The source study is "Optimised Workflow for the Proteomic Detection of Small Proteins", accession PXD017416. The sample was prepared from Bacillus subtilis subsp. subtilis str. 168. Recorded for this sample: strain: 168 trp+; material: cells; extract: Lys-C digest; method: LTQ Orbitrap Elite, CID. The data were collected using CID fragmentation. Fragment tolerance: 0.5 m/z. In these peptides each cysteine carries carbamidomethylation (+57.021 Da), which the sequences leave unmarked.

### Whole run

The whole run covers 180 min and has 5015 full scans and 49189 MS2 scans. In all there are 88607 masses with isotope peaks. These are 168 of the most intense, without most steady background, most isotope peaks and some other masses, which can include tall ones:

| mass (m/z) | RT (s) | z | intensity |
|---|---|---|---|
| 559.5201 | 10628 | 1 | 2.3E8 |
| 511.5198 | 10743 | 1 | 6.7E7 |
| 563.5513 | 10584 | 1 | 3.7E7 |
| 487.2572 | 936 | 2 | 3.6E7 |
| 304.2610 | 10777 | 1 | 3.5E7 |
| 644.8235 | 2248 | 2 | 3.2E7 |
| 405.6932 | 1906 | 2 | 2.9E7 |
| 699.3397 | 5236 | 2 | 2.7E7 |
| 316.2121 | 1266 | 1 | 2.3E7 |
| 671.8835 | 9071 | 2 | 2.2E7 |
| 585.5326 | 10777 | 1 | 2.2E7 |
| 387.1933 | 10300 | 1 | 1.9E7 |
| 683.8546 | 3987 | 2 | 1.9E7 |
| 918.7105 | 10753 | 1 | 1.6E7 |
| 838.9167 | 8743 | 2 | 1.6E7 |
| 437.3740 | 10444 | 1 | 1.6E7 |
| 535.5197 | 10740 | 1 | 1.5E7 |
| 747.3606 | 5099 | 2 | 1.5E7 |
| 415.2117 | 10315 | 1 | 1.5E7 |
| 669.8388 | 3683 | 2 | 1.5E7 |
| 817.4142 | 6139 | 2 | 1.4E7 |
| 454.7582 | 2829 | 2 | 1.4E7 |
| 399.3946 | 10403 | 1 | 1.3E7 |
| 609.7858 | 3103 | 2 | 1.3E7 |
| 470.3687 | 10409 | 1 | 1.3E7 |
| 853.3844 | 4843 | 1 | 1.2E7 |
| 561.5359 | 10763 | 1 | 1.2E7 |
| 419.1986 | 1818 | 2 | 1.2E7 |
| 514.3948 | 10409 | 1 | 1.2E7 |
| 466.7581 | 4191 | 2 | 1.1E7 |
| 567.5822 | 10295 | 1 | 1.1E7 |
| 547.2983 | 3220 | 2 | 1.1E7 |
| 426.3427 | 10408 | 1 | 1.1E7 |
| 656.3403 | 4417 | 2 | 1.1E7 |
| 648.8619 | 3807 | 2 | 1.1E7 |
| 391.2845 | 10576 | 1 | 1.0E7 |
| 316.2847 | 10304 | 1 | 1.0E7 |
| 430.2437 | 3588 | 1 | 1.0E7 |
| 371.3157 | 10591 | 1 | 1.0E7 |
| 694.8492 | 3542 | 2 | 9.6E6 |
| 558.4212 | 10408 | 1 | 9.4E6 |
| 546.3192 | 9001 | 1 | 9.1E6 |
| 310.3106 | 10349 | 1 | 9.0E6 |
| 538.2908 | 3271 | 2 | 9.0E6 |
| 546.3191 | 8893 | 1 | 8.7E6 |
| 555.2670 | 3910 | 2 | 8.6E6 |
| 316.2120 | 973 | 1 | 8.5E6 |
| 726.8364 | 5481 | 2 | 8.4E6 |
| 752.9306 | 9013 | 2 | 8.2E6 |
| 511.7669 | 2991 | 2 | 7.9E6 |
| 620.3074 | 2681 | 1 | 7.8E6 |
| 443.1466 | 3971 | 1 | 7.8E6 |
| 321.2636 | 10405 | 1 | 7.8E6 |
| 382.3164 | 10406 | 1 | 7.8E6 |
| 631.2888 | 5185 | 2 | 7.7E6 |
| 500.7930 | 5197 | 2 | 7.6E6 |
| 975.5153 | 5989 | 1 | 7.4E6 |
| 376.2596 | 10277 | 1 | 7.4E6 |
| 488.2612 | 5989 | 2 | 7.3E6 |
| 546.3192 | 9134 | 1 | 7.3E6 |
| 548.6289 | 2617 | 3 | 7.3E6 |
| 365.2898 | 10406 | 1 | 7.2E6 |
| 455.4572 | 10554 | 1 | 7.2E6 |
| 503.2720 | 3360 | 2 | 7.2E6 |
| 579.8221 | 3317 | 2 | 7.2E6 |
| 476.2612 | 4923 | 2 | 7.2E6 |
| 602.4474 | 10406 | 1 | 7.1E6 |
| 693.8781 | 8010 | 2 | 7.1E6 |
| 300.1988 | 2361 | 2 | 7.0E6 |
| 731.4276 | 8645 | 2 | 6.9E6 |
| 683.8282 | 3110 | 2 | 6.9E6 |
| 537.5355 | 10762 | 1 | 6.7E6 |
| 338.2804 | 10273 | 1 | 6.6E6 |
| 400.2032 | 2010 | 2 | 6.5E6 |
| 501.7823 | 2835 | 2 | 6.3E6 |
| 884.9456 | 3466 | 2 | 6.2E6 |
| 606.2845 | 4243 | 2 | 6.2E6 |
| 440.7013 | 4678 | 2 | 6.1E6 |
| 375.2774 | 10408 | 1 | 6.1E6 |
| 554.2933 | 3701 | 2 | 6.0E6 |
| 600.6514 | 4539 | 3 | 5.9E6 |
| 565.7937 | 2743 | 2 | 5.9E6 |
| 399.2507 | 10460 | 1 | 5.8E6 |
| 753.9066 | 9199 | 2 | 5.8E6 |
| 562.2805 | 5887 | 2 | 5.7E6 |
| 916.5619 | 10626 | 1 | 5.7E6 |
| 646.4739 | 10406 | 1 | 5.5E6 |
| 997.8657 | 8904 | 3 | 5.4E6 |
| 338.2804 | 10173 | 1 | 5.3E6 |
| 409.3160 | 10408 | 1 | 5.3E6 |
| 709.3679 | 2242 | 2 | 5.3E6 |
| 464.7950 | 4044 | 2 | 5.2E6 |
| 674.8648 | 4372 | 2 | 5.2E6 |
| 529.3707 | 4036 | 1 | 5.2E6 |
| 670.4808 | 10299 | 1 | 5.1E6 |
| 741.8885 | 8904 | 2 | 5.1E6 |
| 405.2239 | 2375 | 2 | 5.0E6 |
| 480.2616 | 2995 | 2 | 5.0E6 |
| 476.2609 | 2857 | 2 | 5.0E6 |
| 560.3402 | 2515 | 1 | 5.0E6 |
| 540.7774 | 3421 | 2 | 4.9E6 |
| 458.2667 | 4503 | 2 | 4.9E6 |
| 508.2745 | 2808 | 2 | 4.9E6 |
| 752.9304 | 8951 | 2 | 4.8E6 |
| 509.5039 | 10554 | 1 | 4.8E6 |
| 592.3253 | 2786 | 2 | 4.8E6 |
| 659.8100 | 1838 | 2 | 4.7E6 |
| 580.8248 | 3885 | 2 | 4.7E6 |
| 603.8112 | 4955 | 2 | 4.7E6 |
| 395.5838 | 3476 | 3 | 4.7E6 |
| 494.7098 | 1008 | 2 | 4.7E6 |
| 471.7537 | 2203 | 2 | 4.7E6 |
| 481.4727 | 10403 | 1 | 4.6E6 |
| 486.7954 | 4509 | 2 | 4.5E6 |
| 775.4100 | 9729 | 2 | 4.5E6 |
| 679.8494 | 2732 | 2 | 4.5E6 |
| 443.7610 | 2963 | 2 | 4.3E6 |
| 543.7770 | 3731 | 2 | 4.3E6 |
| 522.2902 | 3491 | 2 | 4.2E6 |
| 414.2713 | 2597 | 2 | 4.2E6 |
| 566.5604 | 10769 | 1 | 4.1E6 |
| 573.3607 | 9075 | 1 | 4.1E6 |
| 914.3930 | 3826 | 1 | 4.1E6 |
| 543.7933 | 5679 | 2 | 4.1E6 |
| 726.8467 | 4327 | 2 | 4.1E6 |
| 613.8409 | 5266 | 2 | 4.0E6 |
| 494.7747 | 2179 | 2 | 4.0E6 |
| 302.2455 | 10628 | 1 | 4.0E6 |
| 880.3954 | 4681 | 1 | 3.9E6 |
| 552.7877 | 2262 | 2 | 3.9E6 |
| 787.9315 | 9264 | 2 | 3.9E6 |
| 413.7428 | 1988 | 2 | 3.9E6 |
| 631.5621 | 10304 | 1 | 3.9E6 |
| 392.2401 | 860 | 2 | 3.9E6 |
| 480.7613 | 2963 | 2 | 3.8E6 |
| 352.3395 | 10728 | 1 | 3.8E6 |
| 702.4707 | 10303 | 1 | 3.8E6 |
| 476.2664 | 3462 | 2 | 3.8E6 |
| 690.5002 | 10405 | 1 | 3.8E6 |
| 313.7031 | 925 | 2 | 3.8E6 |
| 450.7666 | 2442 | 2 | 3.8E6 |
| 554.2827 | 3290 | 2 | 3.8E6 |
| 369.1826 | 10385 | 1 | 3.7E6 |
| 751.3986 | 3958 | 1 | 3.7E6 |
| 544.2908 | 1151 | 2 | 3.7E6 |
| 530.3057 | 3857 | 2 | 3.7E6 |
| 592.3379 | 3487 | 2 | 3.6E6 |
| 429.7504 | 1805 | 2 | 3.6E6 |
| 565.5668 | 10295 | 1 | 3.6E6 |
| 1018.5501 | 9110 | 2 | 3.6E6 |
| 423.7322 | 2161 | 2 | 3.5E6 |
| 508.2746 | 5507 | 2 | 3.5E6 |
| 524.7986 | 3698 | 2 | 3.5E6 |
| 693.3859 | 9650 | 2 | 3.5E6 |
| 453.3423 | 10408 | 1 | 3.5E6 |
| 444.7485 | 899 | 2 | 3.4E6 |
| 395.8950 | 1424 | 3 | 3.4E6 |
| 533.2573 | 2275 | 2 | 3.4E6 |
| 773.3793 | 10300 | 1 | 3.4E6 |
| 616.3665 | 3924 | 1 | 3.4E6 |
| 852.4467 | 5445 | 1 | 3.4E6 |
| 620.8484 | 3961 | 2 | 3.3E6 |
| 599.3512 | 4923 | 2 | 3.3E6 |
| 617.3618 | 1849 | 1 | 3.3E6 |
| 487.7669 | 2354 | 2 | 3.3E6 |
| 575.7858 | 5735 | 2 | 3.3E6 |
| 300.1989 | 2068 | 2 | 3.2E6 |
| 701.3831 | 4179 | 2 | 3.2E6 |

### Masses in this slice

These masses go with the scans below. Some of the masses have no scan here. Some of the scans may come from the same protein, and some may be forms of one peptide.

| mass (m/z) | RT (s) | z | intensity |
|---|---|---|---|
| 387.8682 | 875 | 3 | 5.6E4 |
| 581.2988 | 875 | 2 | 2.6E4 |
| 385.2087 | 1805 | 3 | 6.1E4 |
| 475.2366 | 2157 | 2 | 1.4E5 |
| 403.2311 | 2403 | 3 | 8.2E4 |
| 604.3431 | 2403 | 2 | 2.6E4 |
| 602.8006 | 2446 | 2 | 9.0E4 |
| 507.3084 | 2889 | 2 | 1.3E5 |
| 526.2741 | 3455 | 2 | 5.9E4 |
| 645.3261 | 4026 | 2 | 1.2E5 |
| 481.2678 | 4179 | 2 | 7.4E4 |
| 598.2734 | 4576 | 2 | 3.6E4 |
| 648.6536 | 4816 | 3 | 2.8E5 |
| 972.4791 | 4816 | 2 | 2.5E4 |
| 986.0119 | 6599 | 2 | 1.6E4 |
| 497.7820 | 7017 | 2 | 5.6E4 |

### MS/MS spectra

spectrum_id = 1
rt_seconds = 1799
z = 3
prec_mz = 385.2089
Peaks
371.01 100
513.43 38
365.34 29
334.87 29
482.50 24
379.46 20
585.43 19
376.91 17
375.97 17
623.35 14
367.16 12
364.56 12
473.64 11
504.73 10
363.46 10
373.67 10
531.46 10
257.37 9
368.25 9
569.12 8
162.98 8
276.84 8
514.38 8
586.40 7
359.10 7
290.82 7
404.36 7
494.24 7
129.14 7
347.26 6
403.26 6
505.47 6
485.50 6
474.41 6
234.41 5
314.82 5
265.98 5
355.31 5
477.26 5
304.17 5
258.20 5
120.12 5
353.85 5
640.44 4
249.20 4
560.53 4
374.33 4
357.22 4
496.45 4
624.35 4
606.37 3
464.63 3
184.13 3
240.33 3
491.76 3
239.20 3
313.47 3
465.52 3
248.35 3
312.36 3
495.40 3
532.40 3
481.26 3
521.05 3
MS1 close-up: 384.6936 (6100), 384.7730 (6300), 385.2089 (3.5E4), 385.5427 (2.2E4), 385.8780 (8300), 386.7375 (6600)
What each peak is:
403.26 y3 +QKK
531.46 y4 +Q
482.50 y7^2 +RFE
347.26 b2 +[Carbamyl]-FR
494.24 b3 +F
623.35 b4 +E
504.73 b7^2 +QQK
367.16 b5-18^2
162.98 a1
379.46 precursor-18^3
120.12 imm F
495.40 b3 isotope
532.40 y4 isotope
624.35 b4 isotope
First choice: [Carbamyl]-FRFEQQKK
Probability correct: 0.90
From: Translation initiation factor IF-3 (infC, P55872)

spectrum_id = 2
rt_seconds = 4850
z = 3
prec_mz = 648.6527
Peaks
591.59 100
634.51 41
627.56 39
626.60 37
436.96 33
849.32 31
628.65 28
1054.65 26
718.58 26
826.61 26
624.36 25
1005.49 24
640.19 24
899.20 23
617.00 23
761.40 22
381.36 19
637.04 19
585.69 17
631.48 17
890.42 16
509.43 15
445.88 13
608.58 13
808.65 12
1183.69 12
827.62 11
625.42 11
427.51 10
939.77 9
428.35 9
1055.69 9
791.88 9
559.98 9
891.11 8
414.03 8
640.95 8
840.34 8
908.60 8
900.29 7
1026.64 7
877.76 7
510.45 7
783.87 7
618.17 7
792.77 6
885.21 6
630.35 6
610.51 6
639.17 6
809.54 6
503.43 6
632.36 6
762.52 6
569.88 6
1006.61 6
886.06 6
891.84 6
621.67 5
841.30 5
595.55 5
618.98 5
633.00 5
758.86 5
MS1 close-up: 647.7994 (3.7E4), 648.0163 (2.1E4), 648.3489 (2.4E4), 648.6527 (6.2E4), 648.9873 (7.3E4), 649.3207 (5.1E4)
What each peak is:
509.43 y4
624.36 y5 +D
761.40 y6 +H
381.36 y6^2
890.42 y7 +E
445.88 y7^2
1005.49 y8 +D
503.43 y8^2
559.98 y9^2 +I
758.86 y13^2
591.59 y15^3 +VR
826.61 b7
414.03 b7^2
1054.65 b9 +ID
1183.69 b10 +E
718.58 b12^2 +HD
791.88 b13^2 +F
849.32 b14^2 +N
510.45 y4 isotope
625.42 y5 isotope
762.52 y6 isotope
827.62 b7 isotope
1006.61 y8 isotope
1055.69 b9 isotope
First choice: [Carbamyl]-EVRLSPTIDEHDFNTK
Probability correct: 0.85
From: Translation initiation factor IF-3 (infC, P55872)

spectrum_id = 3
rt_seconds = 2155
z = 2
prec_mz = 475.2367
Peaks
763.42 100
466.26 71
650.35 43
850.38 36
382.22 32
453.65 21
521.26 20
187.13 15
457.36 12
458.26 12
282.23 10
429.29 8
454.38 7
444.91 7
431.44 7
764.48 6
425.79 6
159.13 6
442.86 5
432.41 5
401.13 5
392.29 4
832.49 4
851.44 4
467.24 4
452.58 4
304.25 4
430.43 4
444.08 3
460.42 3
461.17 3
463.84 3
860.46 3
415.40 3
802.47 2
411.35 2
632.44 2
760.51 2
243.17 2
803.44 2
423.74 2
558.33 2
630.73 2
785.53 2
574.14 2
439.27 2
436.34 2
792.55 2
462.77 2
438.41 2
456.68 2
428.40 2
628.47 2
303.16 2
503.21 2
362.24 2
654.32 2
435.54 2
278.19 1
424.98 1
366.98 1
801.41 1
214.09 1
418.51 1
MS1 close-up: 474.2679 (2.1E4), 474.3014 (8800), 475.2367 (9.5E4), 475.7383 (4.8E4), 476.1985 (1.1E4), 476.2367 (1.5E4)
What each peak is:
392.29 y3 +NMK
521.26 y4 +E
650.35 y5 +E
763.42 y6 +L
382.22 y6^2
850.38 y7 +S
425.79 y7^2
187.13 b2 +VS
429.29 b4 +LE
803.44 b7 +ENM
832.49 y7-18
282.23 b3-18
411.35 b4-18
159.13 a2
466.26 precursor-18^2
764.48 y6 isotope
851.44 y7 isotope
First choice: VSLEENMK
Probability correct: 0.99
From: Putative peroxiredoxin YkuU (ykuU, O34564)

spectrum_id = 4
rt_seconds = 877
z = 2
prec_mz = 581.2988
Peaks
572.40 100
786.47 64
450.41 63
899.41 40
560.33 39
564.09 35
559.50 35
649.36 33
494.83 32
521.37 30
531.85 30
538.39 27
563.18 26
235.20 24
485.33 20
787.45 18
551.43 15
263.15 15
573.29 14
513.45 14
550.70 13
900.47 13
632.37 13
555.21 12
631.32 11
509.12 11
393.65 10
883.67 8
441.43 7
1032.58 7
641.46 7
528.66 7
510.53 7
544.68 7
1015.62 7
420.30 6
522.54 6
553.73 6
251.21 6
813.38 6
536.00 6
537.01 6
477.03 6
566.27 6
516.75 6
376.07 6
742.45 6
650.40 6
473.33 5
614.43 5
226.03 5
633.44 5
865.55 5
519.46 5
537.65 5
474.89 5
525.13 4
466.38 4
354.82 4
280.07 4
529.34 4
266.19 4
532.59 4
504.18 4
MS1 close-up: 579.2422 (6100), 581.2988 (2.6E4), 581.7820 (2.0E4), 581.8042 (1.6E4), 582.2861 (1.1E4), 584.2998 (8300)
What each peak is:
420.30 y4
521.37 y5 +T
649.36 y6 +Q
786.47 y7 +H
393.65 y7^2
899.41 y8 +L
450.41 y8^2
531.85 y9^2 +Y
263.15 b2 +VY
513.45 b4 +LH
641.46 b5 +Q
742.45 b6 +T
813.38 b7 +A
1015.62 b9 +SD
504.18 y5-17
631.32 y6-18
632.37 y6-17
235.20 a2
485.33 a4
572.40 precursor-18^2
522.54 y5 isotope
633.44 y6-17 isotope
650.40 y6 isotope
787.45 y7 isotope
First choice: VYLHQTASDK
Probability correct: 0.99
From: UDP-N-acetylmuramoylalanine--D-glutamate ligase (murD, Q03522)

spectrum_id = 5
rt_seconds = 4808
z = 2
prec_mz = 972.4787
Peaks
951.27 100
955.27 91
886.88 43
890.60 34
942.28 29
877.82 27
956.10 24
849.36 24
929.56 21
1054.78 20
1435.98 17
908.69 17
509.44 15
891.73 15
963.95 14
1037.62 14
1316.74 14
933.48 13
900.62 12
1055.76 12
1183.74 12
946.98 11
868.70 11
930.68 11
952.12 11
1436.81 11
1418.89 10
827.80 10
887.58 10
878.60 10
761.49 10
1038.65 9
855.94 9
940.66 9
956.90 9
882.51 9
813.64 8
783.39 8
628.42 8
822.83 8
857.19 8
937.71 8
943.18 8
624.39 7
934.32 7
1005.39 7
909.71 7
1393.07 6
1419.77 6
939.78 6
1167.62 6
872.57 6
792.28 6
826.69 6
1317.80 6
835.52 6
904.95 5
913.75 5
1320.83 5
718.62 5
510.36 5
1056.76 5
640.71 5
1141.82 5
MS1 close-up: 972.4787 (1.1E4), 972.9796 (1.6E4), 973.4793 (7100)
The same neutral mass as scan 2, in a different charge state. Shared peaks include scan 2's b7, b9, b10, y4, y5, y6 and y7.
What each peak is:
509.44 y4
624.39 y5 +D
761.49 y6 +H
890.60 y7 +E
1316.74 y11
886.88 y15^2
628.42 b5
826.69 b7 +PT
939.78 b8 +I
1054.78 b9 +D
1183.74 b10 +E
1320.83 b11 +H
1435.98 b12 +D
872.57 y7-18
1037.62 b9-17
1418.89 b12-17
963.95 precursor-18^2
510.36 y4 isotope
891.73 y7 isotope
1038.65 b9-17 isotope
1055.76 b9 isotope
1317.80 y11 isotope
1419.77 b12-17 isotope
1436.81 b12 isotope
First choice: [Carbamyl]-EVRLSPTIDEHDFNTK
Probability correct: 0.55
From: Translation initiation factor IF-3 (infC, P55872), if the peptide is right

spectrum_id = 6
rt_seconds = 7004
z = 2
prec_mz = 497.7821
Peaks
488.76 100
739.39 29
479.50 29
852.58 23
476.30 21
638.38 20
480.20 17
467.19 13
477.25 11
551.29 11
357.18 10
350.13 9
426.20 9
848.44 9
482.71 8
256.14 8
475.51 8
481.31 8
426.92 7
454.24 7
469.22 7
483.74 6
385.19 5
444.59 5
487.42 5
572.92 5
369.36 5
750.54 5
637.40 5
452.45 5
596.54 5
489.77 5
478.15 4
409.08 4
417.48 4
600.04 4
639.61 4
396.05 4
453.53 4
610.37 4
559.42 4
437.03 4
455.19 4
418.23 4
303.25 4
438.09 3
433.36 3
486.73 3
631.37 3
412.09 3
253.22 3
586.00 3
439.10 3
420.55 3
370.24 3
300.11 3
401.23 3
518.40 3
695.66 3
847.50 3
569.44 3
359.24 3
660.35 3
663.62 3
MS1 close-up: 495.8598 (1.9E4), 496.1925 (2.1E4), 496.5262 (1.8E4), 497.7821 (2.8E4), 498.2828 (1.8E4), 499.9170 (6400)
What each peak is:
303.25 y3 +GVK
551.29 y5 +FT
638.38 y6 +S
739.39 y7 +T
852.58 y8 +L
256.14 b2 +[Carbamyl]-VL
357.18 b3 +T
848.44 b8
426.20 b4-18
488.76 precursor-18^2
First choice: [Carbamyl]-VLTSFTGVK
Probability correct: 0.90
From: UDP-N-acetylmuramoylalanine--D-glutamate ligase (murD, Q03522)

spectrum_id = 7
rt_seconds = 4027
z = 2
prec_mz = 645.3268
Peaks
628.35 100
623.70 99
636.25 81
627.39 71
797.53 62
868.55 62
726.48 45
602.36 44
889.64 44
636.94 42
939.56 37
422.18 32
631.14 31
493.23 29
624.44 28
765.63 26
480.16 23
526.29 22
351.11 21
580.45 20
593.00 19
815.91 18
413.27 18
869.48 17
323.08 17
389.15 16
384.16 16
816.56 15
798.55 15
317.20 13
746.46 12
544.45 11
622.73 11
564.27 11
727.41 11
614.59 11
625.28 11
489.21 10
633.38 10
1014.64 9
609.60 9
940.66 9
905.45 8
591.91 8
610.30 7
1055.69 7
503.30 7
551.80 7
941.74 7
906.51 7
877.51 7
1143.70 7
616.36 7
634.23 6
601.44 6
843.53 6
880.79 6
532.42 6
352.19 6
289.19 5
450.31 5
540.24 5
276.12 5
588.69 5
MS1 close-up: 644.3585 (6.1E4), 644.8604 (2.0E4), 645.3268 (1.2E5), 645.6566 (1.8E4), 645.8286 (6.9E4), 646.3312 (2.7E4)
What each peak is:
276.12 y2 +EK
413.27 y3 +H
526.29 y4 +L
726.48 y6 +SI
797.53 y7 +A
868.55 y8 +A
939.56 y9 +A
551.80 y10^2 +Y
580.45 y11^2 +G
351.11 b3 +[Carbamyl]-SGY
422.18 b4 +A
493.23 b5 +A
564.27 b6 +A
877.51 b9 +SIL
1014.64 b10 +H
1143.70 b11 +E
633.38 b7-18
746.46 b8-18
323.08 a3
636.25 precursor-18^2
352.19 b3 isotope
727.41 y6 isotope
798.55 y7 isotope
869.48 y8 isotope
940.66 y9 isotope
First choice: [Carbamyl]-SGYAAASILHEK
Probability correct: 0.75
From: UDP-N-acetylmuramoylalanine--D-glutamate ligase (murD, Q03522), if the peptide is right

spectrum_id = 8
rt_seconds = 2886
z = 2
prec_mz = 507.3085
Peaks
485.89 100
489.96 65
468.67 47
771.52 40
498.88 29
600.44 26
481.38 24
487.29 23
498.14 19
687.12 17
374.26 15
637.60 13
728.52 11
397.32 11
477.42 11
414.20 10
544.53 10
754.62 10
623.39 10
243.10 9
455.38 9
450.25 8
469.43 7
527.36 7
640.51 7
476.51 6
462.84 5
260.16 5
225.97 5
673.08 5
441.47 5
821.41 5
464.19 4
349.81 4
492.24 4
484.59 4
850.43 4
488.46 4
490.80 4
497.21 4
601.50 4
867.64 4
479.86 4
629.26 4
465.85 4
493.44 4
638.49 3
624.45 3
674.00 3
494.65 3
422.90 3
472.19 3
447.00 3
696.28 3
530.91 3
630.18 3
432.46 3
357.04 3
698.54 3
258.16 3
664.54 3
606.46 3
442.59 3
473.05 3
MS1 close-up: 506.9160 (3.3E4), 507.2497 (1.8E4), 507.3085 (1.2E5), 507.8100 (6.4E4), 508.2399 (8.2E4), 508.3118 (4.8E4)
What each peak is:
260.16 y2 +LK
374.26 y3 +N
487.29 y4 +I
600.44 y5 +I
771.52 y6 +K[Carbamyl]
243.10 b2 +NQ
414.20 b3 +K[Carbamyl]
527.36 b4 +I
640.51 b5 +I
867.64 b7 +NL
397.32 b3-17
623.39 b5-17
850.43 b7-17
498.14 precursor-18^2
488.46 y4 isotope
601.50 y5 isotope
624.45 b5-17 isotope
First choice: NQK[Carbamyl]IINLK
Probability correct: 0.90
From: Translation initiation factor IF-3 (infC, P55872)

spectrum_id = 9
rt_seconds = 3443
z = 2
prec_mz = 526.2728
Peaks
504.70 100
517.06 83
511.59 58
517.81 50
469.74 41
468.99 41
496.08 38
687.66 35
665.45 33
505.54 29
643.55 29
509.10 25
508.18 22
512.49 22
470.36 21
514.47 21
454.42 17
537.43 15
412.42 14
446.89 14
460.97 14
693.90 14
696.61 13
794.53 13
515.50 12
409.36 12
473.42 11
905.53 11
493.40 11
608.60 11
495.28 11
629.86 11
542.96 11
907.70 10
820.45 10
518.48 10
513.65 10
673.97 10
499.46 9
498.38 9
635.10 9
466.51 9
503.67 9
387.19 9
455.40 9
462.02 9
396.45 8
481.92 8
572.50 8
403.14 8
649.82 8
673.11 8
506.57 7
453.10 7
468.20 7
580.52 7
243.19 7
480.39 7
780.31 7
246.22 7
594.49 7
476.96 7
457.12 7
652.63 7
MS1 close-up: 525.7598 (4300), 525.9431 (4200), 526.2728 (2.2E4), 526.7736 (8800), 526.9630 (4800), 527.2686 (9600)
What each peak is:
246.22 y2 +VK
409.36 y3 +Y
480.39 y4 +A
537.43 y5 +G
665.45 y6 +Q
794.53 y7 +E
907.70 y8 +L
454.42 y8^2
387.19 b3 +[Carbamyl]-TLE
572.50 b5 +QG
643.55 b6 +A
905.53 b8 +YV
498.38 b4-17
517.06 precursor-18^2
First choice: [Carbamyl]-TLEQGAYVK
Probability correct: 0.90
From: UDP-N-acetylmuramoylalanine--D-glutamate ligase (murD, Q03522)

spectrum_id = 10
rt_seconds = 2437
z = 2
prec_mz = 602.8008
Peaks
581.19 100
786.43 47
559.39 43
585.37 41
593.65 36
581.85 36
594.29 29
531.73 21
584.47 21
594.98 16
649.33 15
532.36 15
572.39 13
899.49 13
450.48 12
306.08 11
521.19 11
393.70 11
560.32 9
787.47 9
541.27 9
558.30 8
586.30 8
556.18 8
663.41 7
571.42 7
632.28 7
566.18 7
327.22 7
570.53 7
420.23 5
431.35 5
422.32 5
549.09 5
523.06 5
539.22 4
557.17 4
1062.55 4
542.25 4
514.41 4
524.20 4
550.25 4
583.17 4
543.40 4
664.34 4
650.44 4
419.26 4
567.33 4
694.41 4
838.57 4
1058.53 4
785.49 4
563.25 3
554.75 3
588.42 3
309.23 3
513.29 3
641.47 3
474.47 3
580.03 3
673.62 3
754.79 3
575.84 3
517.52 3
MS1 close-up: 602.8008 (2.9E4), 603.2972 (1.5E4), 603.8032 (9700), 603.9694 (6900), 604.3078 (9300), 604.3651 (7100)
Against scan 4, this peptide measures about 43.00 Da heavier. Recurring here: scan 4's y4, y5, y6, y7, y7^2, y8, y8^2 and y9^2. Shifted by that mass: that scan's b2 to 306.08, b4 to 556.18, b6 to 785.49, b9 to 1058.53.
What each peak is:
420.23 y4
521.19 y5 +T
649.33 y6 +Q
786.43 y7 +H
393.70 y7^2
899.49 y8 +L
450.48 y8^2
1062.55 y9 +Y
531.73 y9^2
306.08 b2 +[Carbamyl]-VY
419.26 b3 +L
556.18 b4 +H
785.49 b6 +QT
1058.53 b9 +ASD
632.28 y6-17
593.65 precursor-18^2
650.44 y6 isotope
787.47 y7 isotope
First choice: [Carbamyl]-VYLHQTASDK
Probability correct: 0.65
From: UDP-N-acetylmuramoylalanine--D-glutamate ligase (murD, Q03522), if the peptide is right

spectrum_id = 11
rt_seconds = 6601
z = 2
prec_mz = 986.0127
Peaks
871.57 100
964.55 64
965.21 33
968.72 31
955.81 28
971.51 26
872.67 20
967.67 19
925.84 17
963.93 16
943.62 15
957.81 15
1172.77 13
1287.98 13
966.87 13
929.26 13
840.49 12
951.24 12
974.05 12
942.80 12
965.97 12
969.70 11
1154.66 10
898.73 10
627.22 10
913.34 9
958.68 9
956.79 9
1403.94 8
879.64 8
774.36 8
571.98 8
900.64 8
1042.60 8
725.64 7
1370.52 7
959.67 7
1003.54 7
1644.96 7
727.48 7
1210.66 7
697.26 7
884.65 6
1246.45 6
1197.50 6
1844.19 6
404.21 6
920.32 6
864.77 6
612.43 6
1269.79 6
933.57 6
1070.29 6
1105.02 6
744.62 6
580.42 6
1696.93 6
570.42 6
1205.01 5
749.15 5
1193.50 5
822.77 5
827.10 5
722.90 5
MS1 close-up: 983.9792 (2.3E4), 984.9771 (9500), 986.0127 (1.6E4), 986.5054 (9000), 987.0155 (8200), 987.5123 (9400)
What each peak is:
404.21 y4
744.62 y7 +RLA
942.80 y9 +VV
1172.77 y11 +ET
1287.98 y12 +D
1644.96 y15 +NQD
929.26 y17^2 +IV
749.15 b13^2
1696.93 b15 +AE
884.65 b16^2 +A
913.34 b17^2 +G
570.42 y6-18
727.48 y7-17
925.84 y9-17
1269.79 y12-18
920.32 y17-18^2
1210.66 b11-17
900.64 a8
First choice: [Carbamyl]-AIVNQDDETVVRLAEAGK
Probability correct: 0.85
From: UDP-N-acetylmuramoylalanine--D-glutamate ligase (murD, Q03522)

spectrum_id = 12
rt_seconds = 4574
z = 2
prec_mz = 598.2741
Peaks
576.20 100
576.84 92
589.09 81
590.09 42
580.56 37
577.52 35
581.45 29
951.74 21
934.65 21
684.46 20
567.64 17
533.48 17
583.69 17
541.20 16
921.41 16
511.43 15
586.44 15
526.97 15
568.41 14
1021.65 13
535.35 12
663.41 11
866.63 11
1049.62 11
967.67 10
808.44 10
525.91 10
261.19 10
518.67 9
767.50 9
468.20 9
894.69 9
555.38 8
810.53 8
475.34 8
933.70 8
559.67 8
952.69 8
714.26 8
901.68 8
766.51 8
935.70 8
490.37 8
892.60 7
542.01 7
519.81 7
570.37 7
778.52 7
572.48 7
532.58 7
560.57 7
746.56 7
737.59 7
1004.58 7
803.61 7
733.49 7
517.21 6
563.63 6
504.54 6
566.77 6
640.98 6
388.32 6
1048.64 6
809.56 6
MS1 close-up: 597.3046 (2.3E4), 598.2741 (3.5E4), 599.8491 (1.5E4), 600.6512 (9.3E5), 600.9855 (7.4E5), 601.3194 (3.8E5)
What each peak is:
388.32 y3 +LQK
535.35 y4 +F
663.41 y5 +Q
778.52 y6 +D
892.60 y7 +N
1021.65 y8 +E
511.43 y8^2
533.48 b4
808.44 b6 +QF
921.41 b7 +L
1049.62 b8 +Q
1004.58 y8-17
589.09 precursor-18^2
809.56 b6 isotope
First choice: [Carbamyl]-MENDQFLQK
Probability correct: 0.85
From: UDP-N-acetylmuramoylalanine--D-glutamate ligase (murD, Q03522)

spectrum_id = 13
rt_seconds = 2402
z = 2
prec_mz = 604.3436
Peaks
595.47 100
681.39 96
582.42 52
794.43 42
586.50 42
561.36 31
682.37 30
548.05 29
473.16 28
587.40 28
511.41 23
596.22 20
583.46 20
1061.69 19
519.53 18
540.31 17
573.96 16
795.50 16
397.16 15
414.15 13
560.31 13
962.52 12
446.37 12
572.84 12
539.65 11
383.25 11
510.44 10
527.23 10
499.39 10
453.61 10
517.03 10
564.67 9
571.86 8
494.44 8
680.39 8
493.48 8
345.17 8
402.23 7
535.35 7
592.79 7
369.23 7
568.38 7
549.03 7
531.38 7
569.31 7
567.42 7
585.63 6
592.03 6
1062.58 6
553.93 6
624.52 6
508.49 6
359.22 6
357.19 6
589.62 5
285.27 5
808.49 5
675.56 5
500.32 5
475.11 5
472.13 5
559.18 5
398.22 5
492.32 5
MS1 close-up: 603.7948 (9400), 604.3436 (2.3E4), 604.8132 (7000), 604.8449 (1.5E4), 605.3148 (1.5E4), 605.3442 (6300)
What each peak is:
383.25 y3 +HVK
511.41 y4 +Q
624.52 y5 +I
681.39 y6 +G
794.43 y7 +L
519.53 y9^2 +NE
548.05 y10^2 +G
285.27 b3 +LGN
414.15 b4 +E
527.23 b5 +L
962.52 b9
1061.69 b10 +V
397.16 b4-17
567.42 b6-17
680.39 b7-17
808.49 b8-17
510.44 y9-18^2 or b5-17
595.47 precursor-18^2
398.22 b4-17 isotope
682.37 y6 isotope
795.50 y7 isotope
1062.58 b10 isotope
First choice: LGNELGIQHVK
Probability correct: 0.99
From: UDP-N-acetylmuramoylalanine--D-glutamate ligase (murD, Q03522)

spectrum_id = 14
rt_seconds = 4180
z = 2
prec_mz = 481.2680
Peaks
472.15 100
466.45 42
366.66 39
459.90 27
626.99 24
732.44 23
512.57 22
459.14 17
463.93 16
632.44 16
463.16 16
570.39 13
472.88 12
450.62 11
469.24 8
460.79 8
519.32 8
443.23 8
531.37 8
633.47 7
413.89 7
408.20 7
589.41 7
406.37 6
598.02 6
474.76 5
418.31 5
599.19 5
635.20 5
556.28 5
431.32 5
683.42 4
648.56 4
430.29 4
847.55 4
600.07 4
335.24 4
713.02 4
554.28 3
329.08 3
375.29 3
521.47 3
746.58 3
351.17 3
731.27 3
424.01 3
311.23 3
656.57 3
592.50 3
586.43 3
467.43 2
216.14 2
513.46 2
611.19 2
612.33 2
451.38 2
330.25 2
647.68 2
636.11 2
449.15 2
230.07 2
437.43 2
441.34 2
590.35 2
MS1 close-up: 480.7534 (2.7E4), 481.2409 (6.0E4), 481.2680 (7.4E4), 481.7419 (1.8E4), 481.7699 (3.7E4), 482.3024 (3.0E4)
What each peak is:
335.24 y3 +TSK
519.32 y5 +LA
632.44 y6 +I
847.55 y8 +TN
443.23 b4
556.28 b5 +L
472.15 precursor-18^2
633.47 y6 isotope
First choice: [Carbamyl]-ATNILATSK
Probability correct: 0.90
From: UDP-N-acetylmuramoylalanine--D-glutamate ligase (murD, Q03522)

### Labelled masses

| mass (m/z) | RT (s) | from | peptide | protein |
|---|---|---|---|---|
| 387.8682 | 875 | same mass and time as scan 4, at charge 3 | VYLHQTASDK | murD |
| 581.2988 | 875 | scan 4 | VYLHQTASDK | murD |
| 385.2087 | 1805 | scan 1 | [Carbamyl]-FRFEQQKK | infC |
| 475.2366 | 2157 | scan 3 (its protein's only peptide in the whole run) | VSLEENMK | ykuU (rests on one peptide) |
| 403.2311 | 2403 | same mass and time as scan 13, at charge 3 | LGNELGIQHVK | murD |
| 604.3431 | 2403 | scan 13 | LGNELGIQHVK | murD |
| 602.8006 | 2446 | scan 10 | [Carbamyl]-VYLHQTASDK (uncertain) | murD, if the peptide is right |
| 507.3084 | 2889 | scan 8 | NQK[Carbamyl]IINLK | infC |
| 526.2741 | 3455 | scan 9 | [Carbamyl]-TLEQGAYVK | murD |
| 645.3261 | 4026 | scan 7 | [Carbamyl]-SGYAAASILHEK (uncertain) | murD, if the peptide is right |
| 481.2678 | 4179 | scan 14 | [Carbamyl]-ATNILATSK | murD |
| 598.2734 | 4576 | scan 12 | [Carbamyl]-MENDQFLQK | murD |
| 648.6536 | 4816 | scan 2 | [Carbamyl]-EVRLSPTIDEHDFNTK | infC |
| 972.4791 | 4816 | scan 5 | [Carbamyl]-EVRLSPTIDEHDFNTK (uncertain) | infC, if the peptide is right |
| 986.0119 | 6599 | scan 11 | [Carbamyl]-AIVNQDDETVVRLAEAGK | murD |
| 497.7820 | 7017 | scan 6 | [Carbamyl]-VLTSFTGVK | murD |

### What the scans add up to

- Scans 1, 2 and 8: 3 peptides of Translation initiation factor IF-3 (infC, P55872). These scans cover residues 66-73 and 80-103 of its 173 residues. Scan 5 may belong here too.
- Scans 4, 6, 9, 11, 12, 13 and 14: 7 peptides of UDP-N-acetylmuramoylalanine--D-glutamate ligase (murD, Q03522). These scans cover residues 1-9, 211-238, 249-257, 305-313, 333-341 and 389-399 of its 451 residues. Scans 7 and 10 may belong here too.